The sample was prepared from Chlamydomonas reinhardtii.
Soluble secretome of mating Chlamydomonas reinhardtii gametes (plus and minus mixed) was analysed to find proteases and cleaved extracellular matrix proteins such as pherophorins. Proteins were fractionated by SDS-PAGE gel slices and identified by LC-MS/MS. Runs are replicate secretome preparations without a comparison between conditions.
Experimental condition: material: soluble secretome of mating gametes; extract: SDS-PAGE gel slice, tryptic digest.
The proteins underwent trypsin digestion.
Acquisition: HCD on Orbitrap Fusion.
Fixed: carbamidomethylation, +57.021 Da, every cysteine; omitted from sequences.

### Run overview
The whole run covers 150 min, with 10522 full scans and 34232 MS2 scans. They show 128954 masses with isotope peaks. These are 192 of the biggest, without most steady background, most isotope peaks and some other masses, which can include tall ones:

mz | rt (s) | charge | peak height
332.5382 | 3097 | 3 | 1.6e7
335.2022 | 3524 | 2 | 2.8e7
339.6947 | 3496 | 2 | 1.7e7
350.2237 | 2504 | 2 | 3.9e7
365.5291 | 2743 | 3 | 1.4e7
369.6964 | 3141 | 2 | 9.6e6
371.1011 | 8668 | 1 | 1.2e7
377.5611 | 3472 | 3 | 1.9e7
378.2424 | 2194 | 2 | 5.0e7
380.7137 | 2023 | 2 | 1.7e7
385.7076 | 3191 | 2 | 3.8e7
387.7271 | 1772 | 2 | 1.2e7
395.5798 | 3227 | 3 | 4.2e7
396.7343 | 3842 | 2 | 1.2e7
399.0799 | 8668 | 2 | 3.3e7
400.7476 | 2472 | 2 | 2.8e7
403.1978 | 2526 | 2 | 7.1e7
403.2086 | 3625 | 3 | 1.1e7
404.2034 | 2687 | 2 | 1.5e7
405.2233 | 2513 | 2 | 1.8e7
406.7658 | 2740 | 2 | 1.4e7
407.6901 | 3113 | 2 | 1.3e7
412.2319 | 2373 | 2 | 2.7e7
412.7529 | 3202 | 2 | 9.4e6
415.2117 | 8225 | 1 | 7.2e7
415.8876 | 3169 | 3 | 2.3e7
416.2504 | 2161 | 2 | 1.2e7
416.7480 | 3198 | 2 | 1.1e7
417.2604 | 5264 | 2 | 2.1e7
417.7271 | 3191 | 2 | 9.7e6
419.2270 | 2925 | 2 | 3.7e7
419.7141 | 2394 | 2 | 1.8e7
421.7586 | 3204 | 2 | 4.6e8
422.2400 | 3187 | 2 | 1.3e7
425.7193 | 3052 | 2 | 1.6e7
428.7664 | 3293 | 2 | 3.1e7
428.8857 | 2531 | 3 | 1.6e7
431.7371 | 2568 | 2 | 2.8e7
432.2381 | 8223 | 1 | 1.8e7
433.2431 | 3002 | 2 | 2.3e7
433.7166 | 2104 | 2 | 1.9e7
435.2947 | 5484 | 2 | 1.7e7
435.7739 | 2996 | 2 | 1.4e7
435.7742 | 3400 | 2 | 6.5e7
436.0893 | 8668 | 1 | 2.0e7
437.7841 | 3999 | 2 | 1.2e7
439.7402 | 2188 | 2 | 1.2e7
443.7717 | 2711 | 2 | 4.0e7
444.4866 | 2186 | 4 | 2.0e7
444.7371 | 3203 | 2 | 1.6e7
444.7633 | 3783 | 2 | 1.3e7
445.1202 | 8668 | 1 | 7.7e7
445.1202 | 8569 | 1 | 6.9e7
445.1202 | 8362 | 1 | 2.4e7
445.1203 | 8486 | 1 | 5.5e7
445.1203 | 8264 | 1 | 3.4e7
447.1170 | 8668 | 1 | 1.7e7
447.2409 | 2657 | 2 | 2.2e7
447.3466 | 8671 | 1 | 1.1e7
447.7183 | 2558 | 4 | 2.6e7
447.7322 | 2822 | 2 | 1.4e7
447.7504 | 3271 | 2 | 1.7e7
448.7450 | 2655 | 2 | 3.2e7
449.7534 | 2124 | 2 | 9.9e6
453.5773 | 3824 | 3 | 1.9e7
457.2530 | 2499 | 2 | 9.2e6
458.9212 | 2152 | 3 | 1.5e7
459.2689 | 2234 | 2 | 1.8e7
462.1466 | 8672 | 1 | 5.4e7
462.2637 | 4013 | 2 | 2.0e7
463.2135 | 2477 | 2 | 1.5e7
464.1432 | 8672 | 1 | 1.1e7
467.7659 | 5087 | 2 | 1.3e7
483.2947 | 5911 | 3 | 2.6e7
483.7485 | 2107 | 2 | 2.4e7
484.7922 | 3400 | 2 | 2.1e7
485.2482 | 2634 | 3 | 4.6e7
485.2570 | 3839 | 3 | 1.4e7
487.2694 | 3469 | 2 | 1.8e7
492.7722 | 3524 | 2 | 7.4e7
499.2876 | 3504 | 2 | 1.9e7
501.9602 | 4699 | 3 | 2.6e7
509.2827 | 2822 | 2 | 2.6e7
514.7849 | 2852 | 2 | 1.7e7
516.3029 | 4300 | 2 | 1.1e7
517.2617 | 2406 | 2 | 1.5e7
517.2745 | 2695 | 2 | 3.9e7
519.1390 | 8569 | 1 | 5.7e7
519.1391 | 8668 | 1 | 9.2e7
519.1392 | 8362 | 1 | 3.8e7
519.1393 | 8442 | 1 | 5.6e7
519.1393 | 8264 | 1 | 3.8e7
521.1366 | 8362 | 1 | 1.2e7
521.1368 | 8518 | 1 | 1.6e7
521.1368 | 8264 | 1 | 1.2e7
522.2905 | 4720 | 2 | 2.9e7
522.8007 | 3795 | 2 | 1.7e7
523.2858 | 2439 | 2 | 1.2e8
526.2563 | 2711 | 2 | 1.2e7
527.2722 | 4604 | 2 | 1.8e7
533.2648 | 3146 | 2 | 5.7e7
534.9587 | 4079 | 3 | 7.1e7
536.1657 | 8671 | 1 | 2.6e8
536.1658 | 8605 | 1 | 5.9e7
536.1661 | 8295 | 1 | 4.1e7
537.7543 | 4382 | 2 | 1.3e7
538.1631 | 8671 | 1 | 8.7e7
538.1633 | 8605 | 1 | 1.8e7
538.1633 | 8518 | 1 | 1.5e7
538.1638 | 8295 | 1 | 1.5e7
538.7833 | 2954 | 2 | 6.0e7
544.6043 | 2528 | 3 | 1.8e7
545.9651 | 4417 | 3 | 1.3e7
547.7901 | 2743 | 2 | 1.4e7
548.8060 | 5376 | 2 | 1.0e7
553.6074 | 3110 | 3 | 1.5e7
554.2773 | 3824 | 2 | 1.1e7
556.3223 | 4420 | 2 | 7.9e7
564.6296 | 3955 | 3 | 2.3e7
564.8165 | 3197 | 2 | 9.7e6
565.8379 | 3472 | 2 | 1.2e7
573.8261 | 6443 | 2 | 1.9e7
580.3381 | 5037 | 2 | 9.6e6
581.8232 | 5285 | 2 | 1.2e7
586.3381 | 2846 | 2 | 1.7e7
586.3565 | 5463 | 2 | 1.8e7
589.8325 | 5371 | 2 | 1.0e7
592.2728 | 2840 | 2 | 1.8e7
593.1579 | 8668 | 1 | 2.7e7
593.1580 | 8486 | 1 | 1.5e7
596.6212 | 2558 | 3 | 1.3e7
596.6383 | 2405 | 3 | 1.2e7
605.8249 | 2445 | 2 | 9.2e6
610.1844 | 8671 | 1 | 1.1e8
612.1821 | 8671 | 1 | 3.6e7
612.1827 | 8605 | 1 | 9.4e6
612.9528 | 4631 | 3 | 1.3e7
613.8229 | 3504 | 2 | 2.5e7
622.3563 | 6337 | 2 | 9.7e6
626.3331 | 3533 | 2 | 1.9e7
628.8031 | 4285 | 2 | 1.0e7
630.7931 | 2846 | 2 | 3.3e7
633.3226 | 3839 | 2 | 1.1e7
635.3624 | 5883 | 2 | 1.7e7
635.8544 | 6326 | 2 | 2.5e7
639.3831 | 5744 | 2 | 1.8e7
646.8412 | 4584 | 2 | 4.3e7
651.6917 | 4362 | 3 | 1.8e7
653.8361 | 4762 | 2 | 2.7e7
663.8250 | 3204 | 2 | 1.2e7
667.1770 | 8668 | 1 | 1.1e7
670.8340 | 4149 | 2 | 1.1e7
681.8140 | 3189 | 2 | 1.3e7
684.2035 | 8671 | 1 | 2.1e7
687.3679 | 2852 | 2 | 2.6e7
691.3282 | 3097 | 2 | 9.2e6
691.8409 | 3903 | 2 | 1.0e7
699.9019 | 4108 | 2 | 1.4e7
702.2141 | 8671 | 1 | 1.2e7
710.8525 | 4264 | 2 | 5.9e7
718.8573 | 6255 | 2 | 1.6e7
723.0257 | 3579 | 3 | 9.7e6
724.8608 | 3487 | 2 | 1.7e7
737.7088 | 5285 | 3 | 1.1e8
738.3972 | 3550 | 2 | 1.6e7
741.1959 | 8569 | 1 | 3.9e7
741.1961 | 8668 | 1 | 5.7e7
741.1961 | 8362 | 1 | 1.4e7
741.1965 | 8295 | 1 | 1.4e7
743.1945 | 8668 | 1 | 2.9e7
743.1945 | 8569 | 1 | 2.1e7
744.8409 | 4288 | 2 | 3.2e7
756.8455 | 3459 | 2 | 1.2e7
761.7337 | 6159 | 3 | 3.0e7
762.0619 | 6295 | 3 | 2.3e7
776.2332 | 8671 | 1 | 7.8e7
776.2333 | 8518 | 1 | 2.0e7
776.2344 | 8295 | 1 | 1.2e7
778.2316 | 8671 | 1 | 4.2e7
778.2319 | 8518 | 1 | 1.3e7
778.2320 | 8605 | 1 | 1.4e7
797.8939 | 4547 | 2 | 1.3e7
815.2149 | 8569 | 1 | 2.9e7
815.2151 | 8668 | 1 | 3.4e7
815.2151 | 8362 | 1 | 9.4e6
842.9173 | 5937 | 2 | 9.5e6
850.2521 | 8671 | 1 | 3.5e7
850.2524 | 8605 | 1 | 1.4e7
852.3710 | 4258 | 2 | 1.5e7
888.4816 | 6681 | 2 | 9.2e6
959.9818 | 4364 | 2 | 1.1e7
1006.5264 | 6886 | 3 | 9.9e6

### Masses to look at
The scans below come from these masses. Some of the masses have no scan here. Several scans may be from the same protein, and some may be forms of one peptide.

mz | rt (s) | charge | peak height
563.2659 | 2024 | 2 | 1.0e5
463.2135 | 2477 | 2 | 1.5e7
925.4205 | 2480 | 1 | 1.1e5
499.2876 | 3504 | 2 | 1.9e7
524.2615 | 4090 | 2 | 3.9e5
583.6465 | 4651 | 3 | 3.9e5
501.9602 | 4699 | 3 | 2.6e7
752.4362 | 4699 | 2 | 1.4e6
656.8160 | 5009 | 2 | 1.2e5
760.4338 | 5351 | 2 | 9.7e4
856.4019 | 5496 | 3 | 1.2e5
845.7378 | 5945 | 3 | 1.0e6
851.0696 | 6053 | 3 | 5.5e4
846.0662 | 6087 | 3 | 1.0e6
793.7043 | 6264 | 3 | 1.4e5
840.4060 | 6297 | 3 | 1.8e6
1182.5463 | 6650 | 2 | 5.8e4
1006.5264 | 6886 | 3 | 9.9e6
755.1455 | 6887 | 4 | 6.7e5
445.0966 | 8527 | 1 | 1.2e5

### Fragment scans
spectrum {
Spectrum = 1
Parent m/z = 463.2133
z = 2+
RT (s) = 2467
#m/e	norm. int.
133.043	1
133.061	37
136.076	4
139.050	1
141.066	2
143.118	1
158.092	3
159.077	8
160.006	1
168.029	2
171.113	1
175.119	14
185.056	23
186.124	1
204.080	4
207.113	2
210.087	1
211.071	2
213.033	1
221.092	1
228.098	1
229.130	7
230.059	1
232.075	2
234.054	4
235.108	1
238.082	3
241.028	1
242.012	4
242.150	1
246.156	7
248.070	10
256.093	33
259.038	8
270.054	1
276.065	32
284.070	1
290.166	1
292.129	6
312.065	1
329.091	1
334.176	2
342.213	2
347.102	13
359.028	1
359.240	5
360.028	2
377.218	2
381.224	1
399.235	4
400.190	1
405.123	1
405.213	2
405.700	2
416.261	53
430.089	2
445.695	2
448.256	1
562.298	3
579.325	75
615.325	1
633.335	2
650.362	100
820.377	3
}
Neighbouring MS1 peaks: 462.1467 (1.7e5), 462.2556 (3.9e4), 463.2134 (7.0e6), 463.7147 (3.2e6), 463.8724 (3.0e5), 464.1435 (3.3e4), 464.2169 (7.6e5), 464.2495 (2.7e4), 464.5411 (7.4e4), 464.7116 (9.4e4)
Fragment assignments:
mz,ion
175.12,y1 +R
246.16,y2 +A
359.24,y3 +L
416.26,y4 +G
579.33,y5 +Y
290.17,y5^2
650.36,y6 +A
405.70,y7^2 +C
276.07,b2 +DC
347.10,b3 +A
158.09,y1-NH3
229.13,y2-NH3
342.21,y3-NH3
399.24,y4-NH3
562.30,y5-NH3
633.34,y6-NH3
329.09,b3-H2O
248.07,a2
143.12,GL-CO internal
171.11,GL internal
204.08,CA-CO internal
207.11,AY-CO internal
221.09,YG internal
232.08,CA internal
235.11,AY internal
242.15,GLA internal
292.13,AYG internal
334.18,YGL internal
405.21,AYGL internal
133.04,imm. C(cam)
136.08,imm. Y
What it could be:
- DCAYGLAR	99%
Source protein: Fructose-bisphosphate aldolase 1, chloroplastic (ALDCHL, Q42690)

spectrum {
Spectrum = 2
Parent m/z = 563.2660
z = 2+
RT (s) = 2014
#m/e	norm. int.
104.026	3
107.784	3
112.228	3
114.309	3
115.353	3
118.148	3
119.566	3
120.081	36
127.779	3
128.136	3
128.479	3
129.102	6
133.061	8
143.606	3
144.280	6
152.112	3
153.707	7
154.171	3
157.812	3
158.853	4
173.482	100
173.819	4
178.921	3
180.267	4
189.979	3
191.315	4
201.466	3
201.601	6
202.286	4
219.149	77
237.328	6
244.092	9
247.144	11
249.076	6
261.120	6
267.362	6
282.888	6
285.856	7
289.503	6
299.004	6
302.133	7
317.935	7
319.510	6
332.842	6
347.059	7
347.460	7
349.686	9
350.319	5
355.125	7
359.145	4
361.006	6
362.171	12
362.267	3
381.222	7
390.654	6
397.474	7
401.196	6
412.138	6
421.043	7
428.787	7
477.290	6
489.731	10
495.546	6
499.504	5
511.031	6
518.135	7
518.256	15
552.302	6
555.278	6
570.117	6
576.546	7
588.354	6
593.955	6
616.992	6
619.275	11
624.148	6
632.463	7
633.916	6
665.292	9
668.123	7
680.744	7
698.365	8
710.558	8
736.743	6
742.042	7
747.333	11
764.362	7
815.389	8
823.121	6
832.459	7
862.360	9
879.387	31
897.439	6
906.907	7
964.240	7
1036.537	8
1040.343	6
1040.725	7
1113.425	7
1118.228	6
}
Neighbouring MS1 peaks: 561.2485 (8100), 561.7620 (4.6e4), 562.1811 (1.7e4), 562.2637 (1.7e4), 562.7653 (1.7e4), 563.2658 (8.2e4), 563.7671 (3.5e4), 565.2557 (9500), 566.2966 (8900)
Fragment assignments:
mz,ion
133.06,y1 +N
261.12,y2 +Q
518.26,y4 +KE
665.29,y5 +M[Oxidation]
764.36,y6 +V
879.39,y7 +D
489.73,y8^2 +V
247.14,b2 +FV
362.17,b3 +D
244.09,y2-NH3
747.33,y6-NH3
815.39,y7-CH4SO
862.36,y7-NH3
219.15,a2
120.08,imm. F
What it could be:
- FVDVM[Oxidation]KEQN	99%
Source protein: Fructose-bisphosphate aldolase 1, chloroplastic (ALDCHL, Q42690)

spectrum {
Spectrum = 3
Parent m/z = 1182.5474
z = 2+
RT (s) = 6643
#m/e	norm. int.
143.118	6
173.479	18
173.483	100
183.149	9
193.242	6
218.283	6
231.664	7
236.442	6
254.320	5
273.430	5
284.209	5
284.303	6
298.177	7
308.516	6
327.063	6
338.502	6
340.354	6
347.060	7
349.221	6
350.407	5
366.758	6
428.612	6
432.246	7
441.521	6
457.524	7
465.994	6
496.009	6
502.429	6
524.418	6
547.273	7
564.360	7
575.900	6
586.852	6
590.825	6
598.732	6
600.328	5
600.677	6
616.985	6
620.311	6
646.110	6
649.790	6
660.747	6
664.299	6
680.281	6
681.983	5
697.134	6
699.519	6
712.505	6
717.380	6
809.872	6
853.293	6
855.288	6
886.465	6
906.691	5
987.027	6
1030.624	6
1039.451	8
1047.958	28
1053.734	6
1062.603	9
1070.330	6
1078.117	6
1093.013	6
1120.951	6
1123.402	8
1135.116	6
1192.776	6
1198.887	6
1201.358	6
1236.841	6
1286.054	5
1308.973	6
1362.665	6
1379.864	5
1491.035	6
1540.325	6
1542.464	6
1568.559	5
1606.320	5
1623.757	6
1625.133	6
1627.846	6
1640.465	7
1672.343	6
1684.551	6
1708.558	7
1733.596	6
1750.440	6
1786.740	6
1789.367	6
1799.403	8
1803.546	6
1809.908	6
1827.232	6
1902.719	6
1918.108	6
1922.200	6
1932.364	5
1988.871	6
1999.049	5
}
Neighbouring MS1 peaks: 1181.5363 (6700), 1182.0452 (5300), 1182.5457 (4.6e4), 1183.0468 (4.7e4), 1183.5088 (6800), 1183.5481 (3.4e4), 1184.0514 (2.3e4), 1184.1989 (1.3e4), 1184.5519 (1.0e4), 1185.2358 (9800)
Fragment assignments:
mz,ion
432.25,y4
547.27,y5 +D
717.38,y7 +GL
1047.96,y19^2
1039.45,y19-NH3^2
349.22,b4-H2O
143.12,a2
What it could be:
- GLVPLSNTN[Deamidated]GESWCMGLDGLDK	45%
- GLVPLSN[Deamidated]TNGESWCMGLDGLDK	15%
Source protein: Fructose-bisphosphate aldolase 1, chloroplastic (ALDCHL, Q42690), if the peptide is right

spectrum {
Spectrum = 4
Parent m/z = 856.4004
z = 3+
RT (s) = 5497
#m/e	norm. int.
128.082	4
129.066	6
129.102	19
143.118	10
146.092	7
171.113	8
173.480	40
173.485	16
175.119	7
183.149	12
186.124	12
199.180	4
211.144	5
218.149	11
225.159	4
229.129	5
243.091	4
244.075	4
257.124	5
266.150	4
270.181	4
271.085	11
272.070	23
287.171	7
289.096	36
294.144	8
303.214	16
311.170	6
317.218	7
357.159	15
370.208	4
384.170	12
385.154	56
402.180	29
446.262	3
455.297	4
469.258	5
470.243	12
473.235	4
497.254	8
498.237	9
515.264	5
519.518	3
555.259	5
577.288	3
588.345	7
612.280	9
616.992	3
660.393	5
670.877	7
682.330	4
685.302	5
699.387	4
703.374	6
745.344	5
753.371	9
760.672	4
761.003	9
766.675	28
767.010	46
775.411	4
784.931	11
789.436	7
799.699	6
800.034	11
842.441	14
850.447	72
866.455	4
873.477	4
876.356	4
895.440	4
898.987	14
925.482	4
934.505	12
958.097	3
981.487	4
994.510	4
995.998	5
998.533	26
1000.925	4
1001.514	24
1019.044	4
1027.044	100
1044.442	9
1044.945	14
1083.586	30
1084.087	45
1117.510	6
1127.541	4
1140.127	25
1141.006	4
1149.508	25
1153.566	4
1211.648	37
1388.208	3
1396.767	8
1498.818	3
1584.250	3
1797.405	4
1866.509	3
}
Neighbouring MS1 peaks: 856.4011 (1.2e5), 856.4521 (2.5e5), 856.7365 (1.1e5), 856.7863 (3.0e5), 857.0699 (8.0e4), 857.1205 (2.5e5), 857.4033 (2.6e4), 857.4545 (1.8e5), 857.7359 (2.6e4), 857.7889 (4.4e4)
Fragment assignments:
mz,ion
175.12,y1 +R
303.21,y2 +K
588.35,y5 +GLD
703.37,y6 +D
873.48,y8 +GL
1000.93,y17^2
1044.44,y18^2 +S
1149.51,y20^2 +PL
766.68,y20^3
799.70,y21^3 +V
171.11,b2 +GL
270.18,b3 +V
1117.51,y20-CH4SO^2
143.12,a2
767.01,y20^3 13C
800.03,y21^3 13C
1044.95,y18^2 13C
What it could be:
- GLVPLSNTNGESW[Dioxidation]CM[Oxidation]GLDGLDKR	35%
Source protein: Fructose-bisphosphate aldolase 1, chloroplastic (ALDCHL, Q42690), if the peptide is right

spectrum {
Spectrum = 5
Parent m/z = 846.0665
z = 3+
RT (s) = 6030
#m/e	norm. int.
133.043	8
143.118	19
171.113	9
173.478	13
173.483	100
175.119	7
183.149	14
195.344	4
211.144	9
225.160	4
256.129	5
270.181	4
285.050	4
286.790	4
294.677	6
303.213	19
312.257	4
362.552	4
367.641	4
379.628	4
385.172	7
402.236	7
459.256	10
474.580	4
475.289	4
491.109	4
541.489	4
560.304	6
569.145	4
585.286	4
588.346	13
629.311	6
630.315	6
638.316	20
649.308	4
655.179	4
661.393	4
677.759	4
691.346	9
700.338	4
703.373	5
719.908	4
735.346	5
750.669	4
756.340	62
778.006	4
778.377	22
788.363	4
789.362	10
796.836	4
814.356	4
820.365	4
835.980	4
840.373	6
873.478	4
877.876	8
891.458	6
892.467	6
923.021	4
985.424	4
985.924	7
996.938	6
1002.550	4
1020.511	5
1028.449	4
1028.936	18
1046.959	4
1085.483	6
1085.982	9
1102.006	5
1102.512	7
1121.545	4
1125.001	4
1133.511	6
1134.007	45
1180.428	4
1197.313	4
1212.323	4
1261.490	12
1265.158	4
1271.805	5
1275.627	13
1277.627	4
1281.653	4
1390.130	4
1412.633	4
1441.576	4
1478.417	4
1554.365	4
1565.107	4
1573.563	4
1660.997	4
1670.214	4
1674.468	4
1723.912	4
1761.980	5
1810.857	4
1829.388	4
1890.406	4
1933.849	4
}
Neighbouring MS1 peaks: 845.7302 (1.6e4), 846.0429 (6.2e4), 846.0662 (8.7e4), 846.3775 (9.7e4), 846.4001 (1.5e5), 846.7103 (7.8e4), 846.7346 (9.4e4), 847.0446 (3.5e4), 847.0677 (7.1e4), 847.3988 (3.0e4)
Fragment assignments:
mz,ion
175.12,y1 +R
303.21,y2 +K
588.35,y5 +GLD
294.68,y5^2
703.37,y6 +D
873.48,y8 +GL
1020.51,y9 +M[Oxidation]
820.37,y14^2
877.88,y15^2 +N[Deamidated]
985.42,y17^2 +NT
1028.94,y18^2 +S
1085.48,y19^2 +L
1134.01,y20^2 +P
756.34,y20^3
789.36,y21^3 +V
171.11,b2 +GL
270.18,b3 +V
788.36,y14-CH4SO^2
996.94,y18-CH4SO^2
1102.01,y20-CH4SO^2
1125.00,y20-H2O^2
143.12,a2
133.04,imm. C(cam)
985.92,y17^2 13C
1085.98,y19^2 13C
1102.51,y20-CH4SO^2 13C
What it could be:
- GLVPLSNTN[Deamidated]GESWCM[Oxidation]GLDGLDKR	98%
Source protein: Fructose-bisphosphate aldolase 1, chloroplastic (ALDCHL, Q42690)

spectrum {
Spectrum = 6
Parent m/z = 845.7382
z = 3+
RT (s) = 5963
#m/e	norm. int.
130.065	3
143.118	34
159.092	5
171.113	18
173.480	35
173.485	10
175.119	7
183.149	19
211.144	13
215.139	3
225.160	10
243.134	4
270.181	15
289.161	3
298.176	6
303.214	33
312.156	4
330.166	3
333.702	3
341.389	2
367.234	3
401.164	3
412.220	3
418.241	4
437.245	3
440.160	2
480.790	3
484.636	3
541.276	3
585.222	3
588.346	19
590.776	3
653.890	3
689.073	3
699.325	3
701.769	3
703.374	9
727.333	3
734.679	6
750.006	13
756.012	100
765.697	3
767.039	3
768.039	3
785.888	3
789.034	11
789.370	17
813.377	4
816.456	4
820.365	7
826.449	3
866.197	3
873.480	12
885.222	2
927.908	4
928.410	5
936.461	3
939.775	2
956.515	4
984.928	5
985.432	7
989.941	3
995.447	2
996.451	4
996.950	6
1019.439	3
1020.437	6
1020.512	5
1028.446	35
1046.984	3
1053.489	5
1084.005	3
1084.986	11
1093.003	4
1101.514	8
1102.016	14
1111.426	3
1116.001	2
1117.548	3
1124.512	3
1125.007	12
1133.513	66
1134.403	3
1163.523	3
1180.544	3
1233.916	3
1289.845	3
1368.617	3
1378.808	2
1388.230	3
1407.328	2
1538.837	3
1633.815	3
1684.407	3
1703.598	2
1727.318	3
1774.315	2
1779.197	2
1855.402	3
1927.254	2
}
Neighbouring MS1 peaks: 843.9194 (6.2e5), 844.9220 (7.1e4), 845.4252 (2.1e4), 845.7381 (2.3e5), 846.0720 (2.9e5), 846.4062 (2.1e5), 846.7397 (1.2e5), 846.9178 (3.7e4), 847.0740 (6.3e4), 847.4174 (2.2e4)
Relative to scan 5, this peptide measures about 0.98 Da lighter. Shared peaks include that scan's b3, y1, y2, y5, y6, y8, y9 and y14^2. Moved by the same mass, divided by the ion's charge: that scan's y17^2 to 984.93, y18^2 to 1028.45, y19^2 to 1084.99, y20^2 to 1133.51, y20^3 to 756.01.
Fragment assignments:
mz,ion
175.12,y1 +R
303.21,y2 +K
418.24,y3 +D
588.35,y5 +GL
703.37,y6 +D
816.46,y7 +L
873.48,y8 +G
437.25,y8^2
1020.51,y9 +M[Oxidation]
1180.54,y10 +C
590.78,y10^2
727.33,y12^2 +SW
820.37,y14^2 +GE
927.91,y16^2 +TN
984.93,y17^2 +N
1028.45,y18^2 +S
1084.99,y19^2 +L
1133.51,y20^2 +P
756.01,y20^3
789.03,y21^3 +V
171.11,b2 +GL
270.18,b3 +V
367.23,b4 +P
956.52,y9-CH4SO
1163.52,y10-NH3
996.45,y18-CH4SO^2
1019.44,y18-H2O^2
1101.51,y20-CH4SO^2
1124.51,y20-H2O^2
1125.01,y20-NH3^2
143.12,a2
183.15,PL-CO internal
211.14,PL internal
298.18,PLS internal
401.16,DGLD internal
412.22,PLSN internal
159.09,imm. W
789.37,y21^3 13C
928.41,y16^2 13C
985.43,y17^2 13C
996.95,y18-CH4SO^2 13C
1102.02,y20-CH4SO^2 13C
What it could be:
- GLVPLSNTNGESWCM[Oxidation]GLDGLDKR	99%
Source protein: Fructose-bisphosphate aldolase 1, chloroplastic (ALDCHL, Q42690)

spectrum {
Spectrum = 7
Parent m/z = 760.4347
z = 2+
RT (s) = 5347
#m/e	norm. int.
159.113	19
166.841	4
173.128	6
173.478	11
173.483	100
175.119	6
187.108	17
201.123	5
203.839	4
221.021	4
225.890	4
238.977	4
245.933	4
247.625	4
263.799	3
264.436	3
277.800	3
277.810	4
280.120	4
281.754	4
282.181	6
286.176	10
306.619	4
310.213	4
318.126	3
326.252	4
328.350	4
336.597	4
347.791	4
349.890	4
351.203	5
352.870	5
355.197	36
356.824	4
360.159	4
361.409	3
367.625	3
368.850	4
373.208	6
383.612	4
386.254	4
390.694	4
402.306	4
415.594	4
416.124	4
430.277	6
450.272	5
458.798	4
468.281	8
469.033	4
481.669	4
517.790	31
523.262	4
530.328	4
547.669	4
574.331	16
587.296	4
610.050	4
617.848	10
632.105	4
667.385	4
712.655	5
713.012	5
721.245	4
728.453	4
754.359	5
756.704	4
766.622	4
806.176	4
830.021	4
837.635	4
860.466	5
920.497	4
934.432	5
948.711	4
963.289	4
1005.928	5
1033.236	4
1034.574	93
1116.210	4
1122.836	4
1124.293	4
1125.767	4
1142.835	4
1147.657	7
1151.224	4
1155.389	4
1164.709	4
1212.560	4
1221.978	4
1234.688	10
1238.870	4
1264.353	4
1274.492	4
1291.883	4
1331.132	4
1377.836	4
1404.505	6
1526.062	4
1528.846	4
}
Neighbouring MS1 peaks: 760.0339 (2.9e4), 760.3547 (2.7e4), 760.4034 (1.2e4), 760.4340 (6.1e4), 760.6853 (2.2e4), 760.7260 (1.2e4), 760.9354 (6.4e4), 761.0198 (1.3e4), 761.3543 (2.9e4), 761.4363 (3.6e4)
Fragment assignments:
mz,ion
175.12,y1 +R
430.28,y4 +IAA
1034.57,y10
517.79,y10^2
1147.66,y11 +I
574.33,y11^2
1234.69,y12 +S
617.85,y12^2
667.39,y13^2 +V
187.11,b2 +SV
286.18,b3 +V
373.21,b4 +S
920.50,y9-NH3
355.20,b4-H2O
468.28,b5-H2O
159.11,a2
What it could be:
- SVVSIPHGP[Oxidation]SIIAAR	20%
- SVVSIP[Oxidation]HGPSIIAAR	10%
- SVVSIPH[Oxidation]GPSIIAAR	10%
The peaks do not settle the modification site.
Source protein: Fructose-bisphosphate aldolase 1, chloroplastic (ALDCHL, Q42690), if the peptide is right

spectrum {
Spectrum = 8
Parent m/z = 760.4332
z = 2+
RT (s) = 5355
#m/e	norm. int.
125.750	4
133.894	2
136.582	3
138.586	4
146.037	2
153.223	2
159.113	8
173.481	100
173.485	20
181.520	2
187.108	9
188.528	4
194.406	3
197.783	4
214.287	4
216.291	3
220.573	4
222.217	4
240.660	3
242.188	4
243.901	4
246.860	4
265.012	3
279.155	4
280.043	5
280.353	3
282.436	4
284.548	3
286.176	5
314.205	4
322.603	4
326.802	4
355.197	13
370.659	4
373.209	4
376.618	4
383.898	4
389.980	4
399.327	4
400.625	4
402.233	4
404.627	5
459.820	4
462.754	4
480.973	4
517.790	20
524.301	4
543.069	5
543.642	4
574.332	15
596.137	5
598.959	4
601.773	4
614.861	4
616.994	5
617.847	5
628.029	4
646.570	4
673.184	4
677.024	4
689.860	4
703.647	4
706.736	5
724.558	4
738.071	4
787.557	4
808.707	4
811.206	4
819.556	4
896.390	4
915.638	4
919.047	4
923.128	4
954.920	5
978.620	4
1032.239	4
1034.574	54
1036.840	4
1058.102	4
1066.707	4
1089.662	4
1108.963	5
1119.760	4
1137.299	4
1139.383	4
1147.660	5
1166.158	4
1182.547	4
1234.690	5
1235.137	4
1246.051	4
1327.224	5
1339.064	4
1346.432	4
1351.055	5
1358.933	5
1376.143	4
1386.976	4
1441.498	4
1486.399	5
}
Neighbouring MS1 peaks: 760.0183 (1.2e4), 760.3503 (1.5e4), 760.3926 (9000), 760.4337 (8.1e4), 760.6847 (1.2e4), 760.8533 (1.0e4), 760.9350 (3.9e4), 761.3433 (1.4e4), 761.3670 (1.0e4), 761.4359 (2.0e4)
Fragment assignments:
mz,ion
1034.57,y10
517.79,y10^2
1147.66,y11 +I
574.33,y11^2
1234.69,y12 +S
617.85,y12^2
187.11,b2 +SV
286.18,b3 +V
373.21,b4 +S
355.20,b4-H2O
159.11,a2
314.21,SII internal
What it could be:
- SVVSIP[Oxidation]HGPSIIAAR	15%
- SVVSIPHGP[Oxidation]SIIAAR	15%
- SVVSIPH[Oxidation]GPSIIAAR	5%
The peaks do not settle the modification site.
Source protein: Fructose-bisphosphate aldolase 1, chloroplastic (ALDCHL, Q42690), if the peptide is right

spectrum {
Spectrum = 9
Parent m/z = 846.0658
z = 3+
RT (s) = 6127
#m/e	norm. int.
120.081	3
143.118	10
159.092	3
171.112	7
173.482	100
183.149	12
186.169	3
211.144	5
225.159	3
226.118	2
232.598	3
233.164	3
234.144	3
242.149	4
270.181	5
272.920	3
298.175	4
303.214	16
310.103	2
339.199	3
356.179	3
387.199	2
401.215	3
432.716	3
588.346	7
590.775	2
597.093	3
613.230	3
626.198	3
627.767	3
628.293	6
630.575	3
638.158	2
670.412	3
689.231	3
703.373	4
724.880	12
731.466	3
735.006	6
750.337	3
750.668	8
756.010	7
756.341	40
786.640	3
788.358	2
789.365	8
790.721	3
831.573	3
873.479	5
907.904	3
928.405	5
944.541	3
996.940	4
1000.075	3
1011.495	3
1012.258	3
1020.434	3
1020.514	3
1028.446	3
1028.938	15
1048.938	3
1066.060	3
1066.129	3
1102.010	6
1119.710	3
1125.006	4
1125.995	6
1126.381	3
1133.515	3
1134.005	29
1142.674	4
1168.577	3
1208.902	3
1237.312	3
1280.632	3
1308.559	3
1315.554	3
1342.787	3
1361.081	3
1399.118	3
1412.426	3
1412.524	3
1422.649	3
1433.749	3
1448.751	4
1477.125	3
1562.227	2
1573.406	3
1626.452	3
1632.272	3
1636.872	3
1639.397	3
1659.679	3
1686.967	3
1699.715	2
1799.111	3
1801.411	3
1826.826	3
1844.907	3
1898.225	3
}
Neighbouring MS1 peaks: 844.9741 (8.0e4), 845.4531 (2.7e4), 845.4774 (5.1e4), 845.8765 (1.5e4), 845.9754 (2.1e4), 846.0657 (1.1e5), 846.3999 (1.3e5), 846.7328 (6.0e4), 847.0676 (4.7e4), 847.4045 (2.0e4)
Same precursor as scan 5, but 2 min later. Recurring here: that scan's y5, y6, y8, y9, y18^2, y20^2, y20^3 and y21^3.
Fragment assignments:
mz,ion
303.21,y2 +KR
588.35,y5 +GLD
703.37,y6 +D
873.48,y8 +GL
1020.51,y9 +M[Oxidation]
590.78,y10^2 +C
928.41,y16^2
1028.94,y18^2 +SN
1134.01,y20^2 +PL
756.34,y20^3
789.37,y21^3 +V
171.11,b2 +GL
270.18,b3 +V
401.22,y3-NH3
996.94,y18-CH4SO^2
1020.43,y18-NH3^2
1102.01,y20-CH4SO^2
1125.01,y20-H2O^2
143.12,a2
298.18,PLS internal
628.29,PLSNTN[Deamidated] internal
159.09,imm. W
What it could be:
- GLVPLSNTN[Deamidated]GESWCM[Oxidation]GLDGLDKR	80%
Source protein: Fructose-bisphosphate aldolase 1, chloroplastic (ALDCHL, Q42690), if the peptide is right

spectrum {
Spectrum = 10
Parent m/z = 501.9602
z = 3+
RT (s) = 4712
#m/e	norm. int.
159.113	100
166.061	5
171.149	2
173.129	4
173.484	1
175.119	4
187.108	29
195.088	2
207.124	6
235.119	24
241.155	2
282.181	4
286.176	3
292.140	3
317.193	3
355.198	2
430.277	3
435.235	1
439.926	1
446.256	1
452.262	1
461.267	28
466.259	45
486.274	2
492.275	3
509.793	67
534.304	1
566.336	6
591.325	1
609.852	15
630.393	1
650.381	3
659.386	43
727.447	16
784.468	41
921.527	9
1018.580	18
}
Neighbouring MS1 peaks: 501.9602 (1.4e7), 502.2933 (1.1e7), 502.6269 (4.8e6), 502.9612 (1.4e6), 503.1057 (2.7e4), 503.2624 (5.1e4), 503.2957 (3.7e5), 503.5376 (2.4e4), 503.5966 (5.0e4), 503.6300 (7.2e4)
Fragment assignments:
mz,ion
175.12,y1 +R
317.19,y3 +AA
430.28,y4 +I
630.39,y6 +SI
727.45,y7 +P
784.47,y8 +G
921.53,y9 +H
461.27,y9^2
1018.58,y10 +P
509.79,y10^2
566.34,y11^2 +I
609.85,y12^2 +S
659.39,y13^2 +V
439.93,y13^3
187.11,b2 +SV
286.18,b3 +V
452.26,y9-H2O^2
650.38,y13-H2O^2
355.20,b4-H2O
159.11,a2
195.09,HG internal
207.12,PH-CO internal
235.12,PH internal
292.14,PHG internal
435.24,SIPH internal
What it could be:
- SVVSIPHGPSIIAAR	99%
Source protein: Fructose-bisphosphate aldolase 1, chloroplastic (ALDCHL, Q42690)

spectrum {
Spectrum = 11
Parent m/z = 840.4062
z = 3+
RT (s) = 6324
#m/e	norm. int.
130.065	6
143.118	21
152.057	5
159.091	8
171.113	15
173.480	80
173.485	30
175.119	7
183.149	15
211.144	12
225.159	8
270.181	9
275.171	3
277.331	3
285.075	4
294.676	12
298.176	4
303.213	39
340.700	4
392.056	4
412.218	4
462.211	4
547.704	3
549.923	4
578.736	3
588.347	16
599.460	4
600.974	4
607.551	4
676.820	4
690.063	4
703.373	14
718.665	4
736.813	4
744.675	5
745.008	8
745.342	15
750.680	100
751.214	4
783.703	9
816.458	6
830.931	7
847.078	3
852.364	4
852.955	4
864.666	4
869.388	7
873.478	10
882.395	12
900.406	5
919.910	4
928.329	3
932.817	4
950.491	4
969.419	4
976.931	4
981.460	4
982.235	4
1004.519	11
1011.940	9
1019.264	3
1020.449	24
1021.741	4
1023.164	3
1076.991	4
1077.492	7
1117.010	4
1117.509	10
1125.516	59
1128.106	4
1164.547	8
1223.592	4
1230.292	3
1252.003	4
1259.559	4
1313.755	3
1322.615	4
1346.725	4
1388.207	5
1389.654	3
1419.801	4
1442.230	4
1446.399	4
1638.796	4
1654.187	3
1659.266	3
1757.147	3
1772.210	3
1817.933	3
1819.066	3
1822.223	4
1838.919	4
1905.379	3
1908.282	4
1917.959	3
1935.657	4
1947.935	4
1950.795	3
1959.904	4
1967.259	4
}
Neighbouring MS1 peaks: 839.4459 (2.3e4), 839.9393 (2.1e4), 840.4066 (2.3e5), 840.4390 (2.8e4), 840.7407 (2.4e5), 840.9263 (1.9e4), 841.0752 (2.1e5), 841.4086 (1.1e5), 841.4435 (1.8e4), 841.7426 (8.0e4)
Relative to scan 6, the neutral mass is about 16.00 Da lighter. The peaks in common include scan 6's b2, b3, y1, y2, y5, y6, y7 and y8. Shifted by that mass, divided by the ion's charge: that scan's y9 to 1004.52, y10 to 1164.55, y16^2 to 919.91, y17^2 to 976.93, y18^2 to 1020.45.
Fragment assignments:
mz,ion
175.12,y1 +R
303.21,y2 +K
588.35,y5 +GLD
294.68,y5^2
703.37,y6 +D
816.46,y7 +L
873.48,y8 +G
1004.52,y9 +M
1164.55,y10 +C
869.39,y15^2
919.91,y16^2 +T
976.93,y17^2 +N
1020.45,y18^2 +S
1076.99,y19^2 +L
1125.52,y20^2 +P
750.68,y20^3
783.70,y21^3 +V
171.11,b2 +GL
270.18,b3 +V
1011.94,y18-NH3^2
1117.01,y20-NH3^2
143.12,a2
298.18,PLS internal
412.22,PLSN internal
159.09,imm. W
1077.49,y19^2 13C
What it could be:
- GLVPLSNTNGESWCMGLDGLDKR	99%
Source protein: Fructose-bisphosphate aldolase 1, chloroplastic (ALDCHL, Q42690)

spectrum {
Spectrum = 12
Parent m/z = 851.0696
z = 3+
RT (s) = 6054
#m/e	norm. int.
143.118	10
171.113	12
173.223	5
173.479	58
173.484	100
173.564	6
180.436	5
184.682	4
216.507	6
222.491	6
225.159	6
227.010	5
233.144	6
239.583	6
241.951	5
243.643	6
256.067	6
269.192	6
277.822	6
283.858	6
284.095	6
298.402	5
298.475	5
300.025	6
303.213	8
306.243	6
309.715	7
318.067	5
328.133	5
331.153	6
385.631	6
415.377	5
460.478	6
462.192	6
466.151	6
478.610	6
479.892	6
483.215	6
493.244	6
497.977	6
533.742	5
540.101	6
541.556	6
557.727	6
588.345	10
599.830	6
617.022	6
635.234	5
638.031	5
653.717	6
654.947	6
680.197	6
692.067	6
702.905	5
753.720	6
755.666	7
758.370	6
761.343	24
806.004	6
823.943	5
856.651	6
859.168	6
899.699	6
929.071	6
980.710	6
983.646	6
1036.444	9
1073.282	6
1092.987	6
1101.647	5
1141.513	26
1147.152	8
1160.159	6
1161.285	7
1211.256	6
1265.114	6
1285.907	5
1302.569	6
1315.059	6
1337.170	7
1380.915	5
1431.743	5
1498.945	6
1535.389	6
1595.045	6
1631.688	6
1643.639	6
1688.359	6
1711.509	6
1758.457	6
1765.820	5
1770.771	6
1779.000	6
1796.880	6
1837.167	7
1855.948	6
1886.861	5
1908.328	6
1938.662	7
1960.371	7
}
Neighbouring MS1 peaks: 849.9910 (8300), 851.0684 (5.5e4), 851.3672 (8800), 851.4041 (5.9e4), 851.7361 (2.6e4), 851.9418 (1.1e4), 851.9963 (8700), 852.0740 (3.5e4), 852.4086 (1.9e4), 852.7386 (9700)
Fragment assignments:
mz,ion
303.21,y2 +KR
588.35,y5 +GLD
1036.44,y18^2
1092.99,y19^2 +L
1141.51,y20^2 +P
761.34,y20^3
171.11,b2 +GL
143.12,a2
What it could be:
- GLVPLSNTNGESW[Oxidation]CM[Oxidation]GLDGLDKR	35%
Source protein: Fructose-bisphosphate aldolase 1, chloroplastic (ALDCHL, Q42690), if the peptide is right

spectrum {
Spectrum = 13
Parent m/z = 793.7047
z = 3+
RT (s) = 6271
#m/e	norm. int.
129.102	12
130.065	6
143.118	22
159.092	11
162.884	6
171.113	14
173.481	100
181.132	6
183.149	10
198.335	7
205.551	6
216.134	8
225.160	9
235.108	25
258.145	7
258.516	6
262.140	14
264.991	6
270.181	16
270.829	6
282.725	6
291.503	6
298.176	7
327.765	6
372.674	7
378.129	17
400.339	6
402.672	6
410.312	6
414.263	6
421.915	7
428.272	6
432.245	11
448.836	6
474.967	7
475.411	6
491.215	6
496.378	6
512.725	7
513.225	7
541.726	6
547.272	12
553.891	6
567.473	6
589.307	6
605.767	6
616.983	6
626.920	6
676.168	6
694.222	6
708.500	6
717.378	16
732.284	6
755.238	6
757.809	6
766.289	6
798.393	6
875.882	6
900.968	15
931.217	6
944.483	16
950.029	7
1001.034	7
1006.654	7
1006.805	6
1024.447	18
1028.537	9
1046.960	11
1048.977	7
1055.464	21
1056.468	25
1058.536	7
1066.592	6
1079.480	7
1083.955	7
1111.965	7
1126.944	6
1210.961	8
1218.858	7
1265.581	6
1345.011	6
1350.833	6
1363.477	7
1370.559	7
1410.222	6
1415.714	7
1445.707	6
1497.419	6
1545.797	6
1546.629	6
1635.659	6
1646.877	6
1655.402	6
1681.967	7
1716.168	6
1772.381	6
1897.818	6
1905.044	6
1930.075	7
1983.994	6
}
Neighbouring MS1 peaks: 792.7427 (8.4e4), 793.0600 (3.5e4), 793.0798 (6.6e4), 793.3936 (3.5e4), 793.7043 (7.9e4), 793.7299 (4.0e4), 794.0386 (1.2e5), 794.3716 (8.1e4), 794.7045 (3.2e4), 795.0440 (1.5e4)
Against scan 6, this peptide measures about 156.10 Da lighter. Recurring here: scan 6's b2 and b3. Shifted by that mass: that scan's y3 to 262.14 (y2 here), y5 to 432.25 (y4 here), y6 to 547.27 (y5 here), y8 to 717.38 (y7 here), y10 to 1024.45 (y9 here).
Fragment assignments:
mz,ion
262.14,y2 +DK
432.25,y4 +GL
547.27,y5 +D
717.38,y7 +GL
1024.45,y9 +CM[Oxidation]
512.73,y9^2
605.77,y10^2 +W
1055.46,y19^2
171.11,b2 +GL
270.18,b3 +V
129.10,y1-H2O
1046.96,y19-NH3^2
143.12,a2
159.09,imm. W
513.23,y9^2 13C
What it could be:
- GLVPLSNTNGESWCM[Oxidation]GLDGLDK	90%
Source protein: Fructose-bisphosphate aldolase 1, chloroplastic (ALDCHL, Q42690)

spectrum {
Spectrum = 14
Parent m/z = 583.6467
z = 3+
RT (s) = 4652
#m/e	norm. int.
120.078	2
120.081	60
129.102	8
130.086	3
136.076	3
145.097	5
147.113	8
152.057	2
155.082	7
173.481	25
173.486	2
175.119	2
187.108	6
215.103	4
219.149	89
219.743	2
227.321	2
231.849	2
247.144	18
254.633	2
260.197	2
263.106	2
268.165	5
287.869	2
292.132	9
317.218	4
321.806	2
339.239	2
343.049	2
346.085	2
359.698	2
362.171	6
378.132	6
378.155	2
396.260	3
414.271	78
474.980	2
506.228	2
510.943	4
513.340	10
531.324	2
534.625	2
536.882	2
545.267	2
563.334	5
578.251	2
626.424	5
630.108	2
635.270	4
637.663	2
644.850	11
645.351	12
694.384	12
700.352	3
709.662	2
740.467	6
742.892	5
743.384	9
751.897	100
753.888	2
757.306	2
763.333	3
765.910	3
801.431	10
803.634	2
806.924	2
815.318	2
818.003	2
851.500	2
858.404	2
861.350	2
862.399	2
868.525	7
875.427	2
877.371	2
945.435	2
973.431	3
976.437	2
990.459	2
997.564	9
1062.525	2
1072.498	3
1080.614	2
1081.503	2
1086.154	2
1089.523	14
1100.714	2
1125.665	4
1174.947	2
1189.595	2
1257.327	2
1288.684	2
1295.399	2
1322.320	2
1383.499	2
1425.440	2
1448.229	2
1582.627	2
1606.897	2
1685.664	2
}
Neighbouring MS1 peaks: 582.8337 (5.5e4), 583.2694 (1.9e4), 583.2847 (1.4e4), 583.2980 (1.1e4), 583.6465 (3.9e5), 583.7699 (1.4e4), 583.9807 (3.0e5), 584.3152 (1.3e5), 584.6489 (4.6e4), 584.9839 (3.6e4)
Relative to scan 2, this peptide measures about 623.40 Da heavier. Recurring here: that scan's b2 and b3. Moved by the same mass, divided by the ion's charge: that scan's y5 to 1288.68 (y11 here), y8^2 to 801.43 (y14^2 here).
Fragment assignments:
mz,ion
147.11,y1 +K
260.20,y2 +I
317.22,y3 +G
414.27,y4 +P
513.34,y5 +V
626.42,y6 +I
740.47,y7 +N
868.53,y8 +Q
997.56,y9 +E
1125.67,y10 +K
563.33,y10^2
1288.68,y11 +M[Dioxidation]
644.85,y11^2
694.38,y12^2 +V
751.90,y13^2 +D
801.43,y14^2 +V
534.63,y14^3
247.14,b2 +FV
362.17,b3 +D
129.10,y1-H2O
130.09,y1-NH3
396.26,y4-H2O
851.50,y8-NH3
742.89,y13-H2O^2
743.38,y13-NH3^2
219.15,a2
155.08,PG internal
187.11,VD-CO internal
215.10,VD internal
263.11,VM[Dioxidation] internal
268.17,PGI internal
292.13,M[Dioxidation]K internal
378.13,DVM[Dioxidation] internal
506.23,DVM[Dioxidation]K internal
120.08,imm. F
645.35,y11^2 13C
What it could be:
- FVDVM[Dioxidation]KEQNIVPGIK	90%
Source protein: Fructose-bisphosphate aldolase 1, chloroplastic (ALDCHL, Q42690)

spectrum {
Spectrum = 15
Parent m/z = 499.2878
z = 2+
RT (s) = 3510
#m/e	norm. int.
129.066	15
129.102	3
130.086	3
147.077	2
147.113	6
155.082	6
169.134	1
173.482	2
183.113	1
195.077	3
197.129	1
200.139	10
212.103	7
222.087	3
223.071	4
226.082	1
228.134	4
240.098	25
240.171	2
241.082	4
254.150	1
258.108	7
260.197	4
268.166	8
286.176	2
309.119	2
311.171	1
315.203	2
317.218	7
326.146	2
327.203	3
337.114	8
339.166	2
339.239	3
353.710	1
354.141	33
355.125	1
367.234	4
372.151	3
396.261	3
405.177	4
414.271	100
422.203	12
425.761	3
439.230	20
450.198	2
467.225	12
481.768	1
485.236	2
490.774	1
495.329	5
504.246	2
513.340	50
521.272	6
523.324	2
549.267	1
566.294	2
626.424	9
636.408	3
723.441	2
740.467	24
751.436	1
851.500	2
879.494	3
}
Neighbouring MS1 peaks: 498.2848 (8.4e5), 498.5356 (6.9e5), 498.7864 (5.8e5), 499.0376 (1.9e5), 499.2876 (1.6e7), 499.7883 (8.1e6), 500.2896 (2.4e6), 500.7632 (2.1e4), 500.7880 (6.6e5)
Against scan 14, the neutral mass is about 751.36 Da lighter. Shared peaks include scan 14's y1, y2, y3, y4, y5, y6 and y7.
Fragment assignments:
mz,ion
147.11,y1 +K
260.20,y2 +I
317.22,y3 +G
414.27,y4 +P
513.34,y5 +V
626.42,y6 +I
740.47,y7 +N
258.11,b2 +EQ
372.15,b3 +N
485.24,b4 +I
129.10,y1-H2O
130.09,y1-NH3
396.26,y4-H2O
723.44,y7-NH3
851.50,y8-NH3
240.10,b2-H2O
241.08,b2-NH3
354.14,b3-H2O
355.13,b3-NH3
467.23,b4-H2O
566.29,b5-H2O
490.77,precursor-NH3^2
155.08,PG internal
169.13,VP-CO internal
197.13,VP internal
200.14,NI-CO internal
228.13,NI internal
254.15,VPG internal
268.17,PGI internal
327.20,NIV internal
367.23,IVPG internal
What it could be:
- EQNIVPGIK	99%
Source protein: Fructose-bisphosphate aldolase 1, chloroplastic (ALDCHL, Q42690)

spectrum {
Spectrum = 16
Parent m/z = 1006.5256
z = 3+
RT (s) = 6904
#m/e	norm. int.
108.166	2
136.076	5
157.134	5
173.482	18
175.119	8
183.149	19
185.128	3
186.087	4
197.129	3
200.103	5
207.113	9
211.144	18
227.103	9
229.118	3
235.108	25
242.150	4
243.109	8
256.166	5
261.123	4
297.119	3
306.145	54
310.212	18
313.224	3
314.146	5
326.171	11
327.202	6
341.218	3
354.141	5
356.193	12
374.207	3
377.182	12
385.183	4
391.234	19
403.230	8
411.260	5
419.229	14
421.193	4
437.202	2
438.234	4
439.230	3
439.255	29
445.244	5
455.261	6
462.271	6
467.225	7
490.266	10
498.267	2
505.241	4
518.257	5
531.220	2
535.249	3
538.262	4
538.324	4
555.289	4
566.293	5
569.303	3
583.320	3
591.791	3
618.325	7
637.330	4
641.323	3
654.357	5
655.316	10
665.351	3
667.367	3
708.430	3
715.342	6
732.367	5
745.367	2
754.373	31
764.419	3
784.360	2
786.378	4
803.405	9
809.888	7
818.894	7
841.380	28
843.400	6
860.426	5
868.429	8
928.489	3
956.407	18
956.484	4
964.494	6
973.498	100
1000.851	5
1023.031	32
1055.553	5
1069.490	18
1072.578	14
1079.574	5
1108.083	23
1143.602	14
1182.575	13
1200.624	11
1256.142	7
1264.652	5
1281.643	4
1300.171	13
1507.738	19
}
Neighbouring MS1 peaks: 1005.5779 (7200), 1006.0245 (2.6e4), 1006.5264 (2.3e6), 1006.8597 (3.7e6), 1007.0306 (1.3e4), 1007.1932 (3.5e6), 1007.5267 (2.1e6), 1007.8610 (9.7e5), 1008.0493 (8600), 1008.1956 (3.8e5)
Fragment assignments:
mz,ion
175.12,y1 +R
403.23,y3 +ID
518.26,y4 +D
655.32,y5 +H
784.36,y6 +E
841.38,y7 +G
421.19,y7^2
956.41,y8 +D
1069.49,y9 +L
535.25,y9^2
1182.58,y10 +L
591.79,y10^2
1281.64,y11 +V
641.32,y11^2
1507.74,y13 +PE
754.37,y13^2
818.89,y14^2 +E
868.43,y15^2 +V
1023.03,y18^2 +VPI
1079.57,y19^2 +L
1108.08,y20^2 +G
1143.60,y21^2 +A
1200.62,y22^2 +N
1264.65,y23^2 +Q
1300.17,y24^2 +A
928.49,y26^3 +AI
235.11,b2 +YA
306.15,b3 +A
419.23,b4 +I
490.27,b5 +A
618.33,b6 +Q
732.37,b7 +N
803.41,b8 +A
860.43,b9 +G
1072.58,b11 +LV
745.37,y13-H2O^2
809.89,y14-H2O^2
964.49,y17-H2O^2
1256.14,y23-NH3^2
715.34,b7-NH3
786.38,b8-NH3
843.40,b9-NH3
956.48,b10-NH3
1055.55,b11-NH3
207.11,a2
391.23,a4
462.27,a5
1000.85,precursor-NH3^3
157.13,AI-CO internal
183.15,PI-CO internal
185.13,AI internal
186.09,NA internal
197.13,VP internal
200.10,AQ internal
211.14,PI internal
227.10,EP internal
229.12,VE internal
242.15,AGL internal
243.11,QN internal
256.17,AAI internal
310.21,LVP internal
314.15,AQN internal
326.17,VEP internal
327.20,AAIA internal
341.22,AGLV internal
356.19,NAGL internal
385.18,AQNA internal
439.26,PIVE internal
665.35,PIVEPE internal
667.37,PEVLLD internal
136.08,imm. Y
What it could be:
- YAAIAQNAGLVPIVEPEVLLDGEHDIDR	99%
Source protein: Fructose-bisphosphate aldolase 1, chloroplastic (ALDCHL, Q42690)

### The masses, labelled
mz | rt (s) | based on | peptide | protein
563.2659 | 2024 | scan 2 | FVDVM[Oxidation]KEQN | ALDCHL
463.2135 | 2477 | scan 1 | DCAYGLAR | ALDCHL
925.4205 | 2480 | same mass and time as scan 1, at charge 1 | DCAYGLAR | ALDCHL
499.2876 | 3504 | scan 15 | EQNIVPGIK | ALDCHL
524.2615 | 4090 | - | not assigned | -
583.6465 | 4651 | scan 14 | FVDVM[Dioxidation]KEQNIVPGIK | ALDCHL
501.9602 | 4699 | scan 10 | SVVSIPHGPSIIAAR | ALDCHL
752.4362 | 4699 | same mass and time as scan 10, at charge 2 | SVVSIPHGPSIIAAR | ALDCHL
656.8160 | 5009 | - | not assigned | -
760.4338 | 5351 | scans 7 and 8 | SVVSIPHGP[Oxidation]SIIAAR (only a guess) | ALDCHL, if the peptide is right
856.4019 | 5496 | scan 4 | GLVPLSNTNGESW[Dioxidation]CM[Oxidation]GLDGLDKR (only a guess) | ALDCHL, if the peptide is right
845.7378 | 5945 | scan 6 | GLVPLSNTNGESWCM[Oxidation]GLDGLDKR | ALDCHL
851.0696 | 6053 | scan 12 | GLVPLSNTNGESW[Oxidation]CM[Oxidation]GLDGLDKR (only a guess) | ALDCHL, if the peptide is right
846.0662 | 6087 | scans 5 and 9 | GLVPLSNTN[Deamidated]GESWCM[Oxidation]GLDGLDKR | ALDCHL
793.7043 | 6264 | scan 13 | GLVPLSNTNGESWCM[Oxidation]GLDGLDK | ALDCHL
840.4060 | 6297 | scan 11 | GLVPLSNTNGESWCMGLDGLDKR | ALDCHL
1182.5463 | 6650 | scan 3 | GLVPLSNTN[Deamidated]GESWCMGLDGLDK (only a guess) | ALDCHL, if the peptide is right
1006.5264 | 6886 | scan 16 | YAAIAQNAGLVPIVEPEVLLDGEHDIDR | ALDCHL
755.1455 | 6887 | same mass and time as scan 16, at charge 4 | YAAIAQNAGLVPIVEPEVLLDGEHDIDR | ALDCHL
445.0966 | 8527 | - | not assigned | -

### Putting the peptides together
- Scans 1, 2, 5, 6, 10, 11, 13, 14, 15 and 16: 8 peptides of Fructose-bisphosphate aldolase 1, chloroplastic (ALDCHL, Q42690). These scans cover residues 111-125, 129-151 and 167-217 of its 377 residues. Scans 3, 4, 7, 8, 9 and 12 may belong here too.